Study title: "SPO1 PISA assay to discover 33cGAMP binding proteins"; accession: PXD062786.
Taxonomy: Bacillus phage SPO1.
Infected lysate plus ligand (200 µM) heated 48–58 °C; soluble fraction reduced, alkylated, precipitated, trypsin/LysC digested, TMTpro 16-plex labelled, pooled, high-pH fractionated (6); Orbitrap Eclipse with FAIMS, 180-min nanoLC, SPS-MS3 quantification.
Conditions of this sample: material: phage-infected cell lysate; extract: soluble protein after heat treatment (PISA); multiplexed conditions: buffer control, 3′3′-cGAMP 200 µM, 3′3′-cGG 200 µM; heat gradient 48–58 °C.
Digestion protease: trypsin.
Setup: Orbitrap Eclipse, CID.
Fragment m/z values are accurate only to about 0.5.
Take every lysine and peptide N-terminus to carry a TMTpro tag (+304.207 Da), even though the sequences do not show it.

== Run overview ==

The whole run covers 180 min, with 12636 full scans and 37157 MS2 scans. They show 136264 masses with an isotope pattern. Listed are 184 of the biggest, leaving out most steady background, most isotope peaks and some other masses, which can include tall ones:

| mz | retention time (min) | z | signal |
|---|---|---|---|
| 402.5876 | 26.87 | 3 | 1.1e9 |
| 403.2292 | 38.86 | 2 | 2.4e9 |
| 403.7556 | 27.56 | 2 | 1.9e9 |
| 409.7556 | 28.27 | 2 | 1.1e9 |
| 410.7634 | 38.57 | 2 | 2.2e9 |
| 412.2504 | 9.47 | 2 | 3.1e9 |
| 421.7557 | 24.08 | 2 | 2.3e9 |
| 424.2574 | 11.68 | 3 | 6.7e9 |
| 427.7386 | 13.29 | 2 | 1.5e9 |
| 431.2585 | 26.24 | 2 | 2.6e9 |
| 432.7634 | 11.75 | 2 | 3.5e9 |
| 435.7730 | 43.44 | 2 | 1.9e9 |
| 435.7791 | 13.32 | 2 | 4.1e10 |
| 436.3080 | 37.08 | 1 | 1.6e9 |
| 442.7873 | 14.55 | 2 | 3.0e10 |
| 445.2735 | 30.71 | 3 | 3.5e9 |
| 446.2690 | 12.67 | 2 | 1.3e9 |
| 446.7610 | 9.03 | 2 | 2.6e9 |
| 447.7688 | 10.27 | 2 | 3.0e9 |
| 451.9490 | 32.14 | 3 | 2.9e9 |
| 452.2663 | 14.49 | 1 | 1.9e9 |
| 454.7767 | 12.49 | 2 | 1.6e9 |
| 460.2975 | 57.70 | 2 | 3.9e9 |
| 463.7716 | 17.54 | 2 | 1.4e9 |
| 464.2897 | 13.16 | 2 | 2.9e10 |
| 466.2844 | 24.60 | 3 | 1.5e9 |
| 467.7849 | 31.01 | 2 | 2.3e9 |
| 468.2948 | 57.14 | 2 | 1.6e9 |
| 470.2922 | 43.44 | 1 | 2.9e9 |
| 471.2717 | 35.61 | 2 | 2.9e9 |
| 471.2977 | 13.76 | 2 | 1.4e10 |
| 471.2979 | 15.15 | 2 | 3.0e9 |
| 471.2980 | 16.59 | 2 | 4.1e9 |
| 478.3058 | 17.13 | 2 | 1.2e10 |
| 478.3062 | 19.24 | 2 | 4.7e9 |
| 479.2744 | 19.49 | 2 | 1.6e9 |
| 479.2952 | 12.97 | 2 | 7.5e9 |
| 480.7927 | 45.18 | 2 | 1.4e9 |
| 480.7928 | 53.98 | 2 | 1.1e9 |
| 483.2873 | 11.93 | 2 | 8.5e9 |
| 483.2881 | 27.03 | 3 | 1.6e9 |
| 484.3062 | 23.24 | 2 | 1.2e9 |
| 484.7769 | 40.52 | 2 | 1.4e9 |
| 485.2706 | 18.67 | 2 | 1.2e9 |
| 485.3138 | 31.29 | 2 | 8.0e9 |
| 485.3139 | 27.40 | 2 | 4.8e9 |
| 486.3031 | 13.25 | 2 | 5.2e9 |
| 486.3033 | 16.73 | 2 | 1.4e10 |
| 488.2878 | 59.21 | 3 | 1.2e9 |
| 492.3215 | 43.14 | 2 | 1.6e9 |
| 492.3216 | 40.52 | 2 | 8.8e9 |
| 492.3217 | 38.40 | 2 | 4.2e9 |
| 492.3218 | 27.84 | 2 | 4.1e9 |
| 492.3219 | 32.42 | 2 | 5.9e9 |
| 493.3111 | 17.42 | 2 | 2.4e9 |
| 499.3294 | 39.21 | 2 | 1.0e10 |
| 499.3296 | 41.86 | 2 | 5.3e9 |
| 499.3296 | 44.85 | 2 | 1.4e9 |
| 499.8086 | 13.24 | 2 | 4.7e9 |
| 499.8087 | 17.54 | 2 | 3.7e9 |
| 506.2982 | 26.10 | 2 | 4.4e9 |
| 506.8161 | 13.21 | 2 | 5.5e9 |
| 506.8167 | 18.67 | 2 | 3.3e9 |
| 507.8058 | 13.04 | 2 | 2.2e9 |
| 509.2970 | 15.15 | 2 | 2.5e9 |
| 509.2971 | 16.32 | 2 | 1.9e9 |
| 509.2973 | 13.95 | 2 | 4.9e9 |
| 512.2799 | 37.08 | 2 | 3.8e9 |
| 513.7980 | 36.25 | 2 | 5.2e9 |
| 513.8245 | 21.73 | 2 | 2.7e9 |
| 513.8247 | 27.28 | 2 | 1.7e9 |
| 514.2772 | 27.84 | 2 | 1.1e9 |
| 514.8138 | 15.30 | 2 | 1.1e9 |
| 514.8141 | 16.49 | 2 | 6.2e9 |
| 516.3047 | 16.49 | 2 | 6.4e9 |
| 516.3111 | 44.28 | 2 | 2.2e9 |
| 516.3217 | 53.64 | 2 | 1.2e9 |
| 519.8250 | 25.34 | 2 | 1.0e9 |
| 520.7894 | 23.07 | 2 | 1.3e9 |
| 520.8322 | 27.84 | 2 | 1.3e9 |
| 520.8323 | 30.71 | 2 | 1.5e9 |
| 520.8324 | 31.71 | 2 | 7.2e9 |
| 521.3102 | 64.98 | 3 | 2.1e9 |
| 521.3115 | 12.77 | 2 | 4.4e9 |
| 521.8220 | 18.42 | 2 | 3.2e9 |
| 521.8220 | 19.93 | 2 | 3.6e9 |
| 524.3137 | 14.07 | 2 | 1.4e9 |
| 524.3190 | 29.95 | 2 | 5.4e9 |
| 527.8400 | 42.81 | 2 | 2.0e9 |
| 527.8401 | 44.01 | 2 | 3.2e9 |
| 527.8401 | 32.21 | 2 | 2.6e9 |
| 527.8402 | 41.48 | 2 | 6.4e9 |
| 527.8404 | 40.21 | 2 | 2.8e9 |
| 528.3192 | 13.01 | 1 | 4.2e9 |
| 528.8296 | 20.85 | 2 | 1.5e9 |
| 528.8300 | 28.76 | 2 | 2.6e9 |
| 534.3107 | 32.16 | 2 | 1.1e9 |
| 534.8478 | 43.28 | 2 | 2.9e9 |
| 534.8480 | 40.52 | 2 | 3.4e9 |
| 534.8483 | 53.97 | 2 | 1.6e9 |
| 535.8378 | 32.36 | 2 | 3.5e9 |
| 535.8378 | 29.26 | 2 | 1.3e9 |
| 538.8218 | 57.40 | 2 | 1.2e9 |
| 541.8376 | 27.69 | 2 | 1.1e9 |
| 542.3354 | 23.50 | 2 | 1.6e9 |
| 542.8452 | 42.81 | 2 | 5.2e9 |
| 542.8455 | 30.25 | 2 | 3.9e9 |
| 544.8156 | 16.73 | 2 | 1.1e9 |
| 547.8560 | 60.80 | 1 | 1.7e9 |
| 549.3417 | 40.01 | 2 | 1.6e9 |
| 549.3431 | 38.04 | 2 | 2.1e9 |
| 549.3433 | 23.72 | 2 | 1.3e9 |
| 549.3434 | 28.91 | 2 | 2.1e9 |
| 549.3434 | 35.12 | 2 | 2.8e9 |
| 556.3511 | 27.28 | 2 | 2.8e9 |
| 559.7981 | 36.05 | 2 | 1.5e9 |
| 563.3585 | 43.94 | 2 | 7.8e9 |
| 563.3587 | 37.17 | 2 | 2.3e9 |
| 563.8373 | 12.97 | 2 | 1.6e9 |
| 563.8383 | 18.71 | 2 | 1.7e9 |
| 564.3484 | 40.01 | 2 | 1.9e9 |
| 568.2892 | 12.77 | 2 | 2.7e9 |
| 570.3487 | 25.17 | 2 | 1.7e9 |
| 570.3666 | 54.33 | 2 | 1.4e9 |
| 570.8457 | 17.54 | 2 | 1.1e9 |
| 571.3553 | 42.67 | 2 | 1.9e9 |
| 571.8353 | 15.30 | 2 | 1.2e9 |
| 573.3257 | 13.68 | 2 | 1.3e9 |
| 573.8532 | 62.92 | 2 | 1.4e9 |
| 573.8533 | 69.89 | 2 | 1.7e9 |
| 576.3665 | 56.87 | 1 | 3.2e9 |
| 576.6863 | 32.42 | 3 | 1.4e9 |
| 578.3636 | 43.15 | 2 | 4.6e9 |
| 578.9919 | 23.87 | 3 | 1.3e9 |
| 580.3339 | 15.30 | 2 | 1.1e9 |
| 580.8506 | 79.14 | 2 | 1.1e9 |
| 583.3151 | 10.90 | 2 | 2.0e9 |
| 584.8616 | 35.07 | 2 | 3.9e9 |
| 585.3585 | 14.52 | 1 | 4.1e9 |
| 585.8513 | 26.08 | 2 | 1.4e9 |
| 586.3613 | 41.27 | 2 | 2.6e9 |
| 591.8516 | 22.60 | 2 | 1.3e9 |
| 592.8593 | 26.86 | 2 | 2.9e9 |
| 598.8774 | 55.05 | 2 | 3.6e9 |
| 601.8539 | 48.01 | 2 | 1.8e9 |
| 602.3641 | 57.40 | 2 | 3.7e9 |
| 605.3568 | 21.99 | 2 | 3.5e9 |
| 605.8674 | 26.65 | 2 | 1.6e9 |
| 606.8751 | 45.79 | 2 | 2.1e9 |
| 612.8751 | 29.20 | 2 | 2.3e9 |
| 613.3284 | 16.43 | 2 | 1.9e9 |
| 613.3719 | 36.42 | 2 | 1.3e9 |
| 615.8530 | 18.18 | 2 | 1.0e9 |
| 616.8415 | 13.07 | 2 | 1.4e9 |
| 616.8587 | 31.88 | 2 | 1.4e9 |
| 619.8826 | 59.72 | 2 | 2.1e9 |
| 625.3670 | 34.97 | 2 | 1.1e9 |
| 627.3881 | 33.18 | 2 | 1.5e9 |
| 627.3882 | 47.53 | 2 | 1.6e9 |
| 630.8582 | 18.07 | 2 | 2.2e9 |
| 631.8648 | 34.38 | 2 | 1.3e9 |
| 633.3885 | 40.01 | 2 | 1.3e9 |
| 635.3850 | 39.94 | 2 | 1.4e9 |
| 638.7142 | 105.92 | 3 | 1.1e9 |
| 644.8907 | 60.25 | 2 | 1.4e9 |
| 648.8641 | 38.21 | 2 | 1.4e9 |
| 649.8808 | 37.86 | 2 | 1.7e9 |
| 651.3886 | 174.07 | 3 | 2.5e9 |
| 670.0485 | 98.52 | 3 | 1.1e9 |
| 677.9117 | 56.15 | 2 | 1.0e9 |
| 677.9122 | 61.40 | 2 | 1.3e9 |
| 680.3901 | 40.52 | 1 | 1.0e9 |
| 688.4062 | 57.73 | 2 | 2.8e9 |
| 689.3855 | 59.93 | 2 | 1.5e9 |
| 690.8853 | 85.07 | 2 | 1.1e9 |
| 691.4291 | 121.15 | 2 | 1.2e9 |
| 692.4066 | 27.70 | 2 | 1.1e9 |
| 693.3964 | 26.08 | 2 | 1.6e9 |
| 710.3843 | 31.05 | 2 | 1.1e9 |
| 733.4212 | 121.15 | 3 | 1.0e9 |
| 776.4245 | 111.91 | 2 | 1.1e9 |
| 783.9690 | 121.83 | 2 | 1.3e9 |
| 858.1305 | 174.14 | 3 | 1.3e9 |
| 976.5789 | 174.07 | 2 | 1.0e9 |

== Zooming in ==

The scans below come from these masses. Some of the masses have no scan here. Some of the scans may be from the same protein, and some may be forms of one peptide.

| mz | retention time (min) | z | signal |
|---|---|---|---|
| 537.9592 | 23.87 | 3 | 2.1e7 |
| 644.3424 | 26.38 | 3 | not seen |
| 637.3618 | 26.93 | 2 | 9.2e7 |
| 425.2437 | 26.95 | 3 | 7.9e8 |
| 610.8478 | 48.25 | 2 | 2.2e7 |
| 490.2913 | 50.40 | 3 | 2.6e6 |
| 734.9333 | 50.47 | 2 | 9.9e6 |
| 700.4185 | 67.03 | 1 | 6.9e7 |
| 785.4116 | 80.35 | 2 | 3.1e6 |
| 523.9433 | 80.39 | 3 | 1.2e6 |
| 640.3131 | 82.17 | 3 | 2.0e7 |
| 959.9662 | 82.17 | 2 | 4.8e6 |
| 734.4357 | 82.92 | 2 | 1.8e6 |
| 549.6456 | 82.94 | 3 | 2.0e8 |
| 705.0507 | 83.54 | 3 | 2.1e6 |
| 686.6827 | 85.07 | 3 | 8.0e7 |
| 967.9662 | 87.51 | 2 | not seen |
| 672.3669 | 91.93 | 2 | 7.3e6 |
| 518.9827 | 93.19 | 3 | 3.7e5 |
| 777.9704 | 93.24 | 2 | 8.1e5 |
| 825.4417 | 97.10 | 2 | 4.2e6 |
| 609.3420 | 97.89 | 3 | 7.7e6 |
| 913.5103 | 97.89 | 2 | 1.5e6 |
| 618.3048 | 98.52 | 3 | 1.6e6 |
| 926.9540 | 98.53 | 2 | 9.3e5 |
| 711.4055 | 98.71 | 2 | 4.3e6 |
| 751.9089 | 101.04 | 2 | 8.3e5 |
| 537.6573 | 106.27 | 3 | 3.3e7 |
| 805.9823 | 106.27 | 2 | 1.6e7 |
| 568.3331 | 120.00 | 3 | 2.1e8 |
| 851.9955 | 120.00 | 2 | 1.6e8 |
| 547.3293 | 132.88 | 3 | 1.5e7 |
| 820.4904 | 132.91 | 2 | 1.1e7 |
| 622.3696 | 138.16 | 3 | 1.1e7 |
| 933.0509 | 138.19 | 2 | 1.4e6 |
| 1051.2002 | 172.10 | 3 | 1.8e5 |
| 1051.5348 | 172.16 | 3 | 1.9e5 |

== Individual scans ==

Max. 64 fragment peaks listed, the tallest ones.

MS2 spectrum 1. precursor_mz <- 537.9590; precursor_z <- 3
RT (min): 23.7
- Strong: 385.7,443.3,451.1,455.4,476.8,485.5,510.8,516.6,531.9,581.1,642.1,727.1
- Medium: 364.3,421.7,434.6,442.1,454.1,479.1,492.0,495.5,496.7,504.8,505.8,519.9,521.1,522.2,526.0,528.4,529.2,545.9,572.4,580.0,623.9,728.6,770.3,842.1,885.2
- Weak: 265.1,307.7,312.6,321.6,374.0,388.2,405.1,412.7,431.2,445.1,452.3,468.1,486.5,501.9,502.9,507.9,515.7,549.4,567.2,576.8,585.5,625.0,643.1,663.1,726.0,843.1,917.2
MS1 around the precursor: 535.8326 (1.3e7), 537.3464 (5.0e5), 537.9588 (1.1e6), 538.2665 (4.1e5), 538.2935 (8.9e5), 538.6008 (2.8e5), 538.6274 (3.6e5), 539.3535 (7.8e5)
First choice: HSIQDM(+15.99)EK 99%
Explained peaks:
  385.7 b4 2+
  421.7 y4 2+
  442.1 b1
  443.3 b5 2+
  451.1 y1
  452.3 y1 M+1
  485.5 y5 2+
  516.6 b6 2+
  529.2 b2
  531.9 p-H2O 3+
  580.0 y2
  581.1 b7 2+
  642.1 b3
  643.1 b3 M+1
  727.1 y3
  770.3 b4
  842.1 y4
  843.1 y4 M+1
  885.2 b5

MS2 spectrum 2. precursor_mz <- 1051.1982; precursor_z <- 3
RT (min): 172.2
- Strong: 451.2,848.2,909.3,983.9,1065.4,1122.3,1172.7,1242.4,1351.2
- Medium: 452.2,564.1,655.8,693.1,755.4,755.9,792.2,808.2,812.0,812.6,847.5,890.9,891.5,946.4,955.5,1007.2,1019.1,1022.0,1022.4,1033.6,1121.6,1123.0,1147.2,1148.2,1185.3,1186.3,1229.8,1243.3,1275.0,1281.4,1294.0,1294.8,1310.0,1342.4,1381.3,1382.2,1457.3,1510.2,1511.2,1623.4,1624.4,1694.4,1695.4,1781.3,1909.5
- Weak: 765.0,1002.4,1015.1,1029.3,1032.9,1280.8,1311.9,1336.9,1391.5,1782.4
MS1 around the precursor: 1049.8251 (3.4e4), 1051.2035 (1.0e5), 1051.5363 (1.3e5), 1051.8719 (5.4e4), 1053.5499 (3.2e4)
First choice: ANENGEEVYAELASQGYITDEIK 99%
Explained peaks:
  451.2 y1
  452.2 y1 M+1
  564.1 y2
  693.1 y3
  808.2 y4
  812.0 b12 2+ or y12-H2O 2+
  848.2 b13 2+
  891.5 b14 2+
  909.3 y5
  955.5 b15 2+
  983.9 b16 2+
  1022.4 y6
  1065.4 b17 2+
  1122.3 b18 2+
  1147.2 b8
  1148.2 b8 M+1
  1172.7 b19 2+
  1185.3 y7
  1186.3 y7 M+1
  1229.8 b20 2+
  1242.4 y8
  1243.3 y8 M+1
  1294.8 b21 2+
  1351.2 b22 2+
  1381.3 b10
  1623.4 b12
  1624.4 b12 M+1

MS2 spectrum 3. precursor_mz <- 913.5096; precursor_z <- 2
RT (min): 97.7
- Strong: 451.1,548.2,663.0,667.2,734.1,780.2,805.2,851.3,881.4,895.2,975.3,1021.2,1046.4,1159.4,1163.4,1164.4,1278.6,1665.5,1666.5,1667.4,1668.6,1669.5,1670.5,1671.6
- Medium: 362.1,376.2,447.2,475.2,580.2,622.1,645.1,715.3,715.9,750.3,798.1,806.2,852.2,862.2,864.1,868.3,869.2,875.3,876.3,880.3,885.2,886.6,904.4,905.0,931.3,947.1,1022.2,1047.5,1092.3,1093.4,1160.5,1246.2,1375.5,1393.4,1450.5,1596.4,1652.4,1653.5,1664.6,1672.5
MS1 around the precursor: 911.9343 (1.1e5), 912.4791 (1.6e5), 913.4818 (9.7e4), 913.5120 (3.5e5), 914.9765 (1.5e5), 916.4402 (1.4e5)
First choice: AGDDAAGLAISEK 99%
Explained peaks:
  376.2 b1
  451.1 y1
  548.2 b3
  580.2 y2
  645.1 b4-H2O
  663.0 b4
  667.2 y3
  715.9 b5-H2O
  734.1 b5
  780.2 y4
  805.2 b6
  806.2 b6 M+1
  851.3 y5
  852.2 y5 M+1
  862.2 b7
  904.4 p-H2O 2+
  975.3 b8
  1021.2 y7
  1022.2 y7 M+1
  1046.4 b9
  1047.5 b9 M+1
  1092.3 y8
  1093.4 y8 M+1
  1159.4 b10
  1160.5 b10 M+1
  1163.4 y9
  1164.4 y9 M+1
  1246.2 b11
  1278.6 y10
  1375.5 b12
  1393.4 y11
  1450.5 y12

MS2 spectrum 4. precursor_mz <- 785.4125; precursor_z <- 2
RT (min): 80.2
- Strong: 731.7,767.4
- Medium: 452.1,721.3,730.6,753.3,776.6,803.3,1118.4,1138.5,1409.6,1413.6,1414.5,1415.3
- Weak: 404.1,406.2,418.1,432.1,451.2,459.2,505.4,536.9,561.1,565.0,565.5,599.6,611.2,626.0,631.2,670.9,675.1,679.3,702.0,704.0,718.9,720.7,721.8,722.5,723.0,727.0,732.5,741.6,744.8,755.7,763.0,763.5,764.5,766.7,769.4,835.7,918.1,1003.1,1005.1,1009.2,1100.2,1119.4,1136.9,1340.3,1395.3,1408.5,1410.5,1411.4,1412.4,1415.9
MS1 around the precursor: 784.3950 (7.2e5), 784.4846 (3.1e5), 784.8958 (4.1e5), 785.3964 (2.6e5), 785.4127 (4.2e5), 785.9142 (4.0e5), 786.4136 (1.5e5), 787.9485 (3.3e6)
First choice: FLSDQNETGVR 99%
Explained peaks:
  432.1 y4
  452.1 b1
  767.4 b4
  776.6 p-H2O 2+
  803.3 y7
  1009.2 b6
  1118.4 y10
  1119.4 y10 M+1
  1138.5 b7

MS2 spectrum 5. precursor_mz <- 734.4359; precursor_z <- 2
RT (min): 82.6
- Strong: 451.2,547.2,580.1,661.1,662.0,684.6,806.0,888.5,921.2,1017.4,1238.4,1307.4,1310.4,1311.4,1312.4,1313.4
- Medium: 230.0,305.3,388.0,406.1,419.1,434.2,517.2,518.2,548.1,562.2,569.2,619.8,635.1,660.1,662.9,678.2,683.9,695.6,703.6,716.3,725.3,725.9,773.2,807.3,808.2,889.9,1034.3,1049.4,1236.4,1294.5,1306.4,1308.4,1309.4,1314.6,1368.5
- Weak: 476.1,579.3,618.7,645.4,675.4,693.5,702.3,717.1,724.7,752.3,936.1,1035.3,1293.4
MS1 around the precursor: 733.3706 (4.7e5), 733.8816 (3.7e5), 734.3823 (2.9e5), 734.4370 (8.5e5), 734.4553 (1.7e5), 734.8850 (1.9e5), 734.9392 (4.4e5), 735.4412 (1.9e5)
First choice: NGALLDEK 99%
Explained peaks:
  419.1 b1
  434.2 y1-NH3
  451.2 y1
  476.1 b2
  547.2 b3
  548.1 b3 M+1
  562.2 y2-H2O
  580.1 y2
  660.1 b4
  678.2 y3-NH3
  725.3 p-H2O 2+
  773.2 b5
  888.5 b6
  921.2 y5
  1017.4 b7
  1049.4 y7

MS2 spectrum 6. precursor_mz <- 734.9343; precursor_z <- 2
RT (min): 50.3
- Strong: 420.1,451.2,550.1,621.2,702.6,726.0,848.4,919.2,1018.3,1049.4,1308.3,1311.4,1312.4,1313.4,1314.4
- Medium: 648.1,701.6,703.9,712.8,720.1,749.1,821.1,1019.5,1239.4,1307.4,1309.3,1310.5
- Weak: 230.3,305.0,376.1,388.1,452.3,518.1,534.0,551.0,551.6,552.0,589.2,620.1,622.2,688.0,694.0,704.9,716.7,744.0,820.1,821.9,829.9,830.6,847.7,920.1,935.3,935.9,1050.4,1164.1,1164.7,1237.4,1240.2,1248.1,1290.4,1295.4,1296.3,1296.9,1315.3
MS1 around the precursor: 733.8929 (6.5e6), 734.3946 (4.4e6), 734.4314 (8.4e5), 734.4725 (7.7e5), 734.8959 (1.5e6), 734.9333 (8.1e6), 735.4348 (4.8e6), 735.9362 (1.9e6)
First choice: DNNTVAVK 99%
Explained peaks:
  420.1 b1
  451.2 y1
  452.3 y1 M+1
  534.0 b2
  550.1 y2
  551.0 y2 M+1
  620.1 a3
  621.2 y3
  622.2 y3 M+1
  648.1 b3
  720.1 y4
  726.0 p-H2O 2+
  749.1 b4
  848.4 b5
  919.2 b6
  920.1 b6 M+1
  935.3 y6
  1018.3 b7
  1049.4 y7
  1050.4 y7 M+1

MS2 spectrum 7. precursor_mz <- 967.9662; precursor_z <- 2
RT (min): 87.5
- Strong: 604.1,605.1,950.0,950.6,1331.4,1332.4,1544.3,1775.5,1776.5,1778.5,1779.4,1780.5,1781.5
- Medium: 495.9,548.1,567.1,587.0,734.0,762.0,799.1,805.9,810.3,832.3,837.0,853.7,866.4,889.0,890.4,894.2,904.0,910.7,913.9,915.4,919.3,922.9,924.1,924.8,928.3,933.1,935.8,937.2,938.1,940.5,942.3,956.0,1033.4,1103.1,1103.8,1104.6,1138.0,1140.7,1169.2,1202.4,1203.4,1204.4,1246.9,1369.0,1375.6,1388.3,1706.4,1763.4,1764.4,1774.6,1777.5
First choice: no confident match

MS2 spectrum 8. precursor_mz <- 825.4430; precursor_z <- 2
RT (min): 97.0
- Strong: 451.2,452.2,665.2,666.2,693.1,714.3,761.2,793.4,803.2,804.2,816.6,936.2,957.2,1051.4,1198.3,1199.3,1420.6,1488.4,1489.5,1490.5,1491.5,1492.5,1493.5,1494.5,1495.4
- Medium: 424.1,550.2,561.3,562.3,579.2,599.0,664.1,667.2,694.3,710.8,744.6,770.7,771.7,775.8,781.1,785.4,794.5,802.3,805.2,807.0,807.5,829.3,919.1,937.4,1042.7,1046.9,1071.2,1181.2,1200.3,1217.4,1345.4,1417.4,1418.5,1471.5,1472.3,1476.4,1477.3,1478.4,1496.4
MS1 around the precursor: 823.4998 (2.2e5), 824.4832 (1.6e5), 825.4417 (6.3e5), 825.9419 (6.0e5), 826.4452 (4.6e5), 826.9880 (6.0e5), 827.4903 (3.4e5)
First choice: FFDDQNQK 99%
Explained peaks:
  424.1 a1
  451.2 y1
  452.2 b1
  561.3 y2-H2O
  562.3 y2-NH3
  579.2 y2
  599.0 b2
  693.1 y3
  694.3 y3 M+1
  714.3 b3
  816.6 p-H2O 2+
  829.3 b4
  936.2 y5
  937.4 y5 M+1
  957.2 b5
  1051.4 y6
  1071.2 b6
  1198.3 y7

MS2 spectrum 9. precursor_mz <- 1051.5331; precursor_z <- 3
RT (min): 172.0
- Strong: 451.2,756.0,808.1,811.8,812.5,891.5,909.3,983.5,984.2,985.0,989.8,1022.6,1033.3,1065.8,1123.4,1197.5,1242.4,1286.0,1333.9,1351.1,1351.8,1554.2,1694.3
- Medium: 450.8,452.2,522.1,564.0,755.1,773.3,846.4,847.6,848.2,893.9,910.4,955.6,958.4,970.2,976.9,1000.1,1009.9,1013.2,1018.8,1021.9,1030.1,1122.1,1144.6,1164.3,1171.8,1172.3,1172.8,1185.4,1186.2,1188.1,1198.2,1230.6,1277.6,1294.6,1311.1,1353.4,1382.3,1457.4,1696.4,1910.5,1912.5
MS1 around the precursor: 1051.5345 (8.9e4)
First choice: ANENGEEVYAELASQGYITDEIK at M+1 90%
Explained peaks:
  451.2 y1
  452.2 y1 M+1
  564.0 y2
  756.0 b11 2+
  773.3 b5-NH3
  808.1 y4
  812.5 b12 2+
  848.2 b13 2+
  891.5 b14 2+
  909.3 y5
  910.4 y5 M+1
  955.6 b15 2+
  983.5 b16 2+
  1022.6 y6
  1065.8 b17 2+
  1122.1 b18 2+
  1172.3 b19 2+ or y18-H2O 2+
  1185.4 y7
  1186.2 y7 M+1
  1242.4 y8
  1294.6 b21 2+
  1351.1 b22 2+
  1457.4 y10

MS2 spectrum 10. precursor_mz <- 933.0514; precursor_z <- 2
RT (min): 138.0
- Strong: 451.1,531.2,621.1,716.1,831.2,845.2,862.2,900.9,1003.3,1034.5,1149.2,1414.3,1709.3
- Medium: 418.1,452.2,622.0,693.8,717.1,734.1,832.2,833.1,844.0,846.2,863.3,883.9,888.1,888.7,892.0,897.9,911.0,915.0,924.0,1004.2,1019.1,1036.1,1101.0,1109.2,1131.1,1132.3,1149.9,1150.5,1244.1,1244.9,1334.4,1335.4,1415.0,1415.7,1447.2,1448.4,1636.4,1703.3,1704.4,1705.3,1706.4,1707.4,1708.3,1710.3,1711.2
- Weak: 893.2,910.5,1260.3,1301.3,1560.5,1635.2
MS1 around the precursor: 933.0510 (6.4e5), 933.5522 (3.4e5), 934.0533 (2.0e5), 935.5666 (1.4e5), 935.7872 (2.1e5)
First choice: LIGQN(+0.98)GDQLGIK 99%
Explained peaks:
  418.1 b1
  451.1 y1
  452.2 y1 M+1
  531.2 b2
  621.1 y3
  622.0 y3 M+1
  716.1 b4
  717.1 b4 M+1
  734.1 y4
  831.2 b5
  832.2 b5 M+1
  845.2 y5-NH3
  846.2 y5-NH3 M+1
  862.2 y5
  863.3 y5 M+1
  888.1 b6
  924.0 p-H2O 2+
  1003.3 b7
  1004.2 b7 M+1
  1034.5 y7
  1131.1 b8
  1132.3 b8 M+1
  1149.2 y8
  1260.3 y9-NH3
  1301.3 b10
  1334.4 y10
  1335.4 y10 M+1
  1414.3 b11

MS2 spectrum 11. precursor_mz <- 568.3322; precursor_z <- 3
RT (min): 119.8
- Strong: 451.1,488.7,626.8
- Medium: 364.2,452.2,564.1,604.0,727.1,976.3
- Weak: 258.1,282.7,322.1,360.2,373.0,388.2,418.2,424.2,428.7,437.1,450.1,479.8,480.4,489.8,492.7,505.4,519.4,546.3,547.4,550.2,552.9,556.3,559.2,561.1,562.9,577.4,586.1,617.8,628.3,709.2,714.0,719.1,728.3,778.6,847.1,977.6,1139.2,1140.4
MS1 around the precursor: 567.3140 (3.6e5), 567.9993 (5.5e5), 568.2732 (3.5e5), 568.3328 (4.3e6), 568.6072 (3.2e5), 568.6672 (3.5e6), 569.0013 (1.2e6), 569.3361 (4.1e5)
First choice: LSVDQEYLK 99%
Explained peaks:
  364.2 y3 2+
  418.2 b1
  424.2 b5 2+
  451.1 y1
  452.2 y1 M+1
  488.7 b6 2+
  550.2 y6 2+
  564.1 y2
  604.0 b3
  626.8 b8 2+
  719.1 b4
  727.1 y3
  728.3 y3 M+1
  847.1 b5
  976.3 b6
  1139.2 b7
  1140.4 b7 M+1

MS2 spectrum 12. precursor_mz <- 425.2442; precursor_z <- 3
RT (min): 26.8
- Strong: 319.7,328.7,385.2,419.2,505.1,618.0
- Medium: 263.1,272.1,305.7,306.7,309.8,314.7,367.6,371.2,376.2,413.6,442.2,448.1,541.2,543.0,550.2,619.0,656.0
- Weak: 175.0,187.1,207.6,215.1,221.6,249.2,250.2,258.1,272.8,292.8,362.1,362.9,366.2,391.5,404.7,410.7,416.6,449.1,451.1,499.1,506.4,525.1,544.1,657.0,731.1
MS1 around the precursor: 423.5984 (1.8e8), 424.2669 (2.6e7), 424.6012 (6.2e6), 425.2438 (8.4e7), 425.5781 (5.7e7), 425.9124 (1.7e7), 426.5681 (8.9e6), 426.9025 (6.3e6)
First choice: HTLIGGTDR 99%
Protein: Gp34.16 (34.16, B6V2T7)
Explained peaks:
  175.0 y1
  221.6 b1 2+
  263.1 b2-H2O 2+
  272.1 b2 2+
  328.7 b3 2+
  376.2 b4-H2O 2+
  385.2 b4 2+
  404.7 b5-H2O 2+
  413.6 b5 2+
  419.2 p-H2O 3+
  442.2 b6 2+ or b1
  448.1 y4
  449.1 y4 M+1
  505.1 y5
  525.1 b2-H2O
  541.2 b8-H2O 2+
  543.0 b2
  544.1 b2 M+1
  550.2 b8 2+
  618.0 y6
  619.0 y6 M+1
  731.1 y7

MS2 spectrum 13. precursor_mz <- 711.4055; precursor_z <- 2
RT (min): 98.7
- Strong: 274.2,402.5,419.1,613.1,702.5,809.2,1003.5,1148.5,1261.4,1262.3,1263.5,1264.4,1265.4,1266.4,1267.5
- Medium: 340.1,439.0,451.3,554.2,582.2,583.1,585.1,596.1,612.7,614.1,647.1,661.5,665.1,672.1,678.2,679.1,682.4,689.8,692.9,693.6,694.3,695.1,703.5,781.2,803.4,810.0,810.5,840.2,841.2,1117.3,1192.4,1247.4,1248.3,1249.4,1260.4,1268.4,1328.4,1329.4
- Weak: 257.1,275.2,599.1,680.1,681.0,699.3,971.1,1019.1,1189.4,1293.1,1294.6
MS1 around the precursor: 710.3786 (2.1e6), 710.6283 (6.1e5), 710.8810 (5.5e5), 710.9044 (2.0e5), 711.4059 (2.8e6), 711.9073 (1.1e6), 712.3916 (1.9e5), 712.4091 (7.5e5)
First choice: NYQVPLEVR 98%
Explained peaks:
  257.1 y2-NH3
  274.2 y2
  419.1 b1
  554.2 a2
  582.2 b2
  583.1 b2 M+1
  613.1 y5
  614.1 y5 M+1
  682.4 a3
  694.3 y6-H2O
  702.5 p-H2O 2+
  1003.5 y8
  1148.5 b7

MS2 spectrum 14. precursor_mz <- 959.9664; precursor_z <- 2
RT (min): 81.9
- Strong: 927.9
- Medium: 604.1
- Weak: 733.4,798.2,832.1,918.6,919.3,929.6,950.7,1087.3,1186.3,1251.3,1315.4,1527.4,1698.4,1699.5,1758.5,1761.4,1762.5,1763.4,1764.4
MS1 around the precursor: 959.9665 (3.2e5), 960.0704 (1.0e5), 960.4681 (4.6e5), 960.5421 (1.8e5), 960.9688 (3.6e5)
First choice: SYNEM(+15.99)AAVEGPGAFR 90%
Protein: Gp34.16 (34.16, B6V2T7)
Explained peaks:
  604.1 y6
  798.2 b4
  1087.3 b7
  1186.3 b8
  1315.4 b9

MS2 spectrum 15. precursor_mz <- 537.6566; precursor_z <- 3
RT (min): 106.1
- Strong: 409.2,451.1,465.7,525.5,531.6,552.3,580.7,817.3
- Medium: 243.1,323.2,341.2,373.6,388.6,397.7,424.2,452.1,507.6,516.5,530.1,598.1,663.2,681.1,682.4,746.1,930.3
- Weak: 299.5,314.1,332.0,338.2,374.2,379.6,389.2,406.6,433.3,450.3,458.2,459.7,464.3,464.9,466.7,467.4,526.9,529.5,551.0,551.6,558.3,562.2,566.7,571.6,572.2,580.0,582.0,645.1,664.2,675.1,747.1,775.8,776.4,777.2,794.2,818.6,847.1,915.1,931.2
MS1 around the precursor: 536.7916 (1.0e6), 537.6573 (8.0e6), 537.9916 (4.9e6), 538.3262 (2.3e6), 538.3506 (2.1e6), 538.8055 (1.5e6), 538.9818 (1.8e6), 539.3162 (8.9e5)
First choice: EQLAALETK 99%
Explained peaks:
  373.6 b4 2+
  388.6 y4-H2O 2+
  397.7 y4 2+
  409.2 b5 2+
  451.1 y1
  452.1 y1 M+1
  465.7 b6 2+
  525.5 y7 2+
  530.1 b7 2+
  531.6 p-H2O 3+
  552.3 y2
  562.2 b2
  580.7 b8 2+
  663.2 y3-H2O
  675.1 b3
  681.1 y3
  794.2 y4
  817.3 b5
  930.3 b6
  931.2 b6 M+1

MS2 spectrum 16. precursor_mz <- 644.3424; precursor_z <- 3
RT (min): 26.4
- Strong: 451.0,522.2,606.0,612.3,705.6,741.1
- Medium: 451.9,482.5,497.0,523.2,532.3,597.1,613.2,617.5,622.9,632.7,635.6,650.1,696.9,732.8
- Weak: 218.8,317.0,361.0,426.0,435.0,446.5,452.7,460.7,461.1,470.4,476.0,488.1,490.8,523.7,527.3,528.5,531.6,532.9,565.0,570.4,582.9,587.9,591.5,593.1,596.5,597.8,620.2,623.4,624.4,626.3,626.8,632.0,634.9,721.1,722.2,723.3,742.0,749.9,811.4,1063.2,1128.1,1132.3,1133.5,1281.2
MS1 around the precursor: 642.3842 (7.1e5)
First choice: DATTGQNAM(+15.99)AQAK 99%
Explained peaks:
  451.0 y1
  451.9 y1 M+1
  490.8 b2
  522.2 y2
  523.2 y2 M+1
  527.3 y7 2+
  532.3 b8 2+
  596.5 b9-H2O 2+
  606.0 b9 2+
  632.7 b10-NH3 2+ or b10-H2O 2+
  650.1 y3
  705.6 b11 2+
  721.1 y4
  741.1 b12 2+
  1063.2 b8
  1281.2 b10

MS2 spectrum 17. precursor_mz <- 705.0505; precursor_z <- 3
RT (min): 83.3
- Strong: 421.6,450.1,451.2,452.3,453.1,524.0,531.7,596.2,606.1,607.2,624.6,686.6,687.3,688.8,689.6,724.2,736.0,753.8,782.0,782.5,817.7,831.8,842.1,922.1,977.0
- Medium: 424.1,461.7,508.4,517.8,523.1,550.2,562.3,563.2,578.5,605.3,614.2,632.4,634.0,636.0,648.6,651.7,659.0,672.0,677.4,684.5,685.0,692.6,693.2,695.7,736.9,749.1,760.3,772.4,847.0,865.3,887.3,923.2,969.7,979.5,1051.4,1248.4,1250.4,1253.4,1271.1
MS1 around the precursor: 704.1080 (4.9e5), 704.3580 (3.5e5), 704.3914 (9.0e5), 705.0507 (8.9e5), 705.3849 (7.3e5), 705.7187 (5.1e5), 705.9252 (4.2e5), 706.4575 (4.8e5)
First choice: TLSVHGYEGEEGVK 99%
Protein: Gp34.16 (34.16, B6V2T7)
Explained peaks:
  421.6 b5 2+
  450.1 b6 2+
  451.2 y1
  452.3 y1 M+1
  461.7 y6 2+
  531.7 b7 2+
  550.2 y2
  596.2 b8 2+
  606.1 b3
  607.2 y3
  624.6 b9 2+
  636.0 y9 2+
  736.0 y4
  736.9 y4 M+1
  753.8 b11 2+
  782.0 b12 2+
  831.8 b13 2+
  842.1 b5
  865.3 y5
  922.1 y6
  923.2 y6 M+1
  1051.4 y7
  1248.4 b9

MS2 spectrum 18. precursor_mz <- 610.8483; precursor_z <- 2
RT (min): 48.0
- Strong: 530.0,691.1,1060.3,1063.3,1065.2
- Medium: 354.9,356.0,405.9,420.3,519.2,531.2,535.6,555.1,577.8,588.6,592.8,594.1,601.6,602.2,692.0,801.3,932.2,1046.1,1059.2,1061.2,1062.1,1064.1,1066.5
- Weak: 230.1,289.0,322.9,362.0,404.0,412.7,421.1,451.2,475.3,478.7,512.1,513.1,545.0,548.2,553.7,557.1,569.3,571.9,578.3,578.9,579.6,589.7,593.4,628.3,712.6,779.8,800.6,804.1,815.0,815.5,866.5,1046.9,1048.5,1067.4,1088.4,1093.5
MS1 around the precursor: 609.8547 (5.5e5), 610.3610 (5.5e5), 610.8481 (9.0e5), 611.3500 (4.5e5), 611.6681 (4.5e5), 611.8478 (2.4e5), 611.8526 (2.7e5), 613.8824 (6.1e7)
First choice: TIGDLQNR 75%
Explained peaks:
  289.0 y2
  405.9 b1
  513.1 y4-NH3
  519.2 b2
  530.0 y4
  531.2 y4 M+1
  548.2 a3
  601.6 p-H2O 2+
  691.1 b4
  692.0 b4 M+1
  804.1 b5
  932.2 b6

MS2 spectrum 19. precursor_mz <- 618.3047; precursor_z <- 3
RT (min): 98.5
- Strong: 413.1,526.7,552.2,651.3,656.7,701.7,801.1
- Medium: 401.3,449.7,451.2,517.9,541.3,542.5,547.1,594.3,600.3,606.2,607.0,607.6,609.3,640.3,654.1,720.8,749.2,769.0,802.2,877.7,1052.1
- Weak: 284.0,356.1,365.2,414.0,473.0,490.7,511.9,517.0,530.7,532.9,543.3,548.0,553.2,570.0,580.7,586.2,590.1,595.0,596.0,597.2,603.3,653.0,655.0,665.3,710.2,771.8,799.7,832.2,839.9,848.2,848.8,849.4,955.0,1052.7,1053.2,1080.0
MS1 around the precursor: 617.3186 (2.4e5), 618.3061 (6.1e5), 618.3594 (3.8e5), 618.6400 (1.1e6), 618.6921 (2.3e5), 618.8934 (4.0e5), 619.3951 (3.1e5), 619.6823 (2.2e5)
First choice: DAYFPGEEVQGTVH 99%
Explained peaks:
  413.1 y4
  414.0 y4 M+1
  473.0 b2-H2O
  526.7 y10 2+
  541.3 y5
  600.3 y11 2+
  640.3 y6
  654.1 b3
  655.0 b3 M+1
  656.7 b9 2+
  720.8 b10 2+
  749.2 b11 2+
  769.0 y7
  801.1 b4
  802.2 b4 M+1
  1052.1 y10

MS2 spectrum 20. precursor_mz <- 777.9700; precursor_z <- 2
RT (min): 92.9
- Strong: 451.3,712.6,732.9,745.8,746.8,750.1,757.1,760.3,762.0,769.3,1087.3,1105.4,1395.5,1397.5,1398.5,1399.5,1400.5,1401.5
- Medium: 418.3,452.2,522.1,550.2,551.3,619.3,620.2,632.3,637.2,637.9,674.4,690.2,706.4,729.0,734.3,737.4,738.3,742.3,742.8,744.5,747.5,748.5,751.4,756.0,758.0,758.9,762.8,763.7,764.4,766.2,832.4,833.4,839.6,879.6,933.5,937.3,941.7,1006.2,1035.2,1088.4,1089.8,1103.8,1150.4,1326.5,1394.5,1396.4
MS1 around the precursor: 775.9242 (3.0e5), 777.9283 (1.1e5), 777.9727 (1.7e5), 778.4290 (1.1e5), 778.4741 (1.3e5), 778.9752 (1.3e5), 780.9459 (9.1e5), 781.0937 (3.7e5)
First choice: TNVGELSVK 95%
Explained peaks:
  451.3 y1
  452.2 y1 M+1
  619.3 b3
  769.3 p-H2O 2+
  879.6 y5

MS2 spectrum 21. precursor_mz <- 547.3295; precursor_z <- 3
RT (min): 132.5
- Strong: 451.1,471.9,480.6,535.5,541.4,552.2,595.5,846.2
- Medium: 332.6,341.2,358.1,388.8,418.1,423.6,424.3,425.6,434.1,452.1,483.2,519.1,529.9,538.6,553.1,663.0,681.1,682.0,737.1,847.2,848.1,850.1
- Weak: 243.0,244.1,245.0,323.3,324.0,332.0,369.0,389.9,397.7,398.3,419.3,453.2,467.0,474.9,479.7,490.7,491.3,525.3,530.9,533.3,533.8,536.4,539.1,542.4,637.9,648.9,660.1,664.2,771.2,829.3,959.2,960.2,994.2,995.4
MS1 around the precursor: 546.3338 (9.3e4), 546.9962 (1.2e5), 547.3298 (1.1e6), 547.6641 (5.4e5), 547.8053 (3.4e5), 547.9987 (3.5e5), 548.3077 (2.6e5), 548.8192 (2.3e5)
First choice: IELGEIETK 95%
Explained peaks:
  341.2 y3 2+
  388.8 y4-H2O 2+
  397.7 y4 2+
  418.1 b1
  423.6 b5 2+
  434.1 y1-NH3
  451.1 y1
  452.1 y1 M+1
  480.6 b6 2+
  490.7 y6 2+
  519.1 a2
  535.5 b7-H2O 2+
  538.6 y7-NH3 2+ or y7-H2O 2+
  541.4 p-H2O 3+
  552.2 y2
  553.1 y2 M+1
  595.5 b8 2+
  660.1 b3
  681.1 y3
  682.0 y3 M+1
  846.2 b5

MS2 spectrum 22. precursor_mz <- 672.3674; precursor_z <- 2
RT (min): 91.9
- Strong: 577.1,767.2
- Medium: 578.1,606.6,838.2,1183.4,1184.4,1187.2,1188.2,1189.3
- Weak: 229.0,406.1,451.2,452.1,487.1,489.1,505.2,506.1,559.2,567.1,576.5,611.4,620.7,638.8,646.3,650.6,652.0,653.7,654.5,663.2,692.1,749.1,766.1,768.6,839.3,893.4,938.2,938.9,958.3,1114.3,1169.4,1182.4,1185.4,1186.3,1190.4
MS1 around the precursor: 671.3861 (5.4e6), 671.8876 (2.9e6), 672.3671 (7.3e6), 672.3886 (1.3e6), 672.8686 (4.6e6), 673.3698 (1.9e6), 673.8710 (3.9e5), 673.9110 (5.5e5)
First choice: TVFDAPYAR 99%
Protein: Gp34.16 (34.16, B6V2T7)
Explained peaks:
  406.1 b1
  487.1 b2-H2O
  505.2 b2
  506.1 y4
  559.2 y5-H2O
  577.1 y5
  578.1 y5 M+1
  663.2 p-H2O 2+
  692.1 y6
  767.2 b4
  838.2 b5
  938.2 y8
  1169.4 b8

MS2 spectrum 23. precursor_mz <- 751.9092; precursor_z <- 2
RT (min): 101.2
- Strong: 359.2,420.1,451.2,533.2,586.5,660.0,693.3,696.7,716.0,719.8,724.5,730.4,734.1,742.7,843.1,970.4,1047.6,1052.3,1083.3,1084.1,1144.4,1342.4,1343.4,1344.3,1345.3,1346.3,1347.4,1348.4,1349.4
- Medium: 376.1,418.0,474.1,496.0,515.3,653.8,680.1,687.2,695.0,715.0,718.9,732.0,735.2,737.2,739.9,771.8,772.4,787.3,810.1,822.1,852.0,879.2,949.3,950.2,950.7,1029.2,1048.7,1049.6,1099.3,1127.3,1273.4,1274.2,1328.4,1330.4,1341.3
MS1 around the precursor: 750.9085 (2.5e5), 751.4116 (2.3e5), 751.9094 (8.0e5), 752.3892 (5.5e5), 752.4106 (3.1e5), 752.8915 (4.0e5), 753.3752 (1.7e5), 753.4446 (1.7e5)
First choice: DIPNVGEDALR 98%
Explained peaks:
  359.2 y3
  420.1 b1
  474.1 y4
  533.2 b2
  742.7 p-H2O 2+
  970.4 y9
  1144.4 b8

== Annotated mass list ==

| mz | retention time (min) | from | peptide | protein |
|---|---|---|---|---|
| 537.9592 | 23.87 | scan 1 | HSIQDM(+15.99)EK | - |
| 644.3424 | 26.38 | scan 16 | DATTGQNAM(+15.99)AQAK | - |
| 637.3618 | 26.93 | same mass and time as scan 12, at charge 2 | HTLIGGTDR | Gp34.16 (B6V2T7) |
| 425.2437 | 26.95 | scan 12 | HTLIGGTDR | Gp34.16 (B6V2T7) |
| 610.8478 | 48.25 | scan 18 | TIGDLQNR (uncertain) | - |
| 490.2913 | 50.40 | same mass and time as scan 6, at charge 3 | DNNTVAVK | - |
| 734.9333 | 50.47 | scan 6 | DNNTVAVK | - |
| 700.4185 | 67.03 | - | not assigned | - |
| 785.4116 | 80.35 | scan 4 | FLSDQNETGVR | - |
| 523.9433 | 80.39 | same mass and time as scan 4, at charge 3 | FLSDQNETGVR | - |
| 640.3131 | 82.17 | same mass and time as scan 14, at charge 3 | SYNEM(+15.99)AAVEGPGAFR | Gp34.16 (B6V2T7) |
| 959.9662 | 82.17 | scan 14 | SYNEM(+15.99)AAVEGPGAFR | Gp34.16 (B6V2T7) |
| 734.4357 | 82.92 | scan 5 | NGALLDEK | - |
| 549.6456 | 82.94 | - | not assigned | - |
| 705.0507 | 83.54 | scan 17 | TLSVHGYEGEEGVK | Gp34.16 (B6V2T7) |
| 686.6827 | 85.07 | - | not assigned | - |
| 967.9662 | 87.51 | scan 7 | not assigned | - |
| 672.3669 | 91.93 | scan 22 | TVFDAPYAR | Gp34.16 (B6V2T7) |
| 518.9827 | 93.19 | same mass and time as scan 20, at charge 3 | TNVGELSVK | - |
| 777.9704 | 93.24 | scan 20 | TNVGELSVK | - |
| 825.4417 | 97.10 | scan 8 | FFDDQNQK | - |
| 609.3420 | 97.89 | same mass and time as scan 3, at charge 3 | AGDDAAGLAISEK | - |
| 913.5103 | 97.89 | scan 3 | AGDDAAGLAISEK | - |
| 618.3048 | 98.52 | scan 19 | DAYFPGEEVQGTVH | - |
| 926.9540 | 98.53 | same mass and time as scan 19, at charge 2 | DAYFPGEEVQGTVH | - |
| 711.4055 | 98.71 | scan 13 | NYQVPLEVR | - |
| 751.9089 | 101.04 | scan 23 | DIPNVGEDALR | - |
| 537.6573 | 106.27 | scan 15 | EQLAALETK | - |
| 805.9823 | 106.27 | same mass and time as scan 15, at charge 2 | EQLAALETK | - |
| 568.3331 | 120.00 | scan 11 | LSVDQEYLK | - |
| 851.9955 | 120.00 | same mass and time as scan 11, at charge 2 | LSVDQEYLK | - |
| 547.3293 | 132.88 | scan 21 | IELGEIETK | - |
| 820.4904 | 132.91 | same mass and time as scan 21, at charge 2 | IELGEIETK | - |
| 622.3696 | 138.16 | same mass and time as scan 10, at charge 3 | LIGQN(+0.98)GDQLGIK | - |
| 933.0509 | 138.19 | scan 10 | LIGQN(+0.98)GDQLGIK | - |
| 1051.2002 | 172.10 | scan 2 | ANENGEEVYAELASQGYITDEIK | - |
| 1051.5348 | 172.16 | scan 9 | ANENGEEVYAELASQGYITDEIK at M+1 | - |

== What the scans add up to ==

- Scans 12, 14, 17 and 22: 4 peptides of Gp34.16 (34.16, B6V2T7). These scans cover residues 7-21, 79-87 and 96-118 of its 206 residues.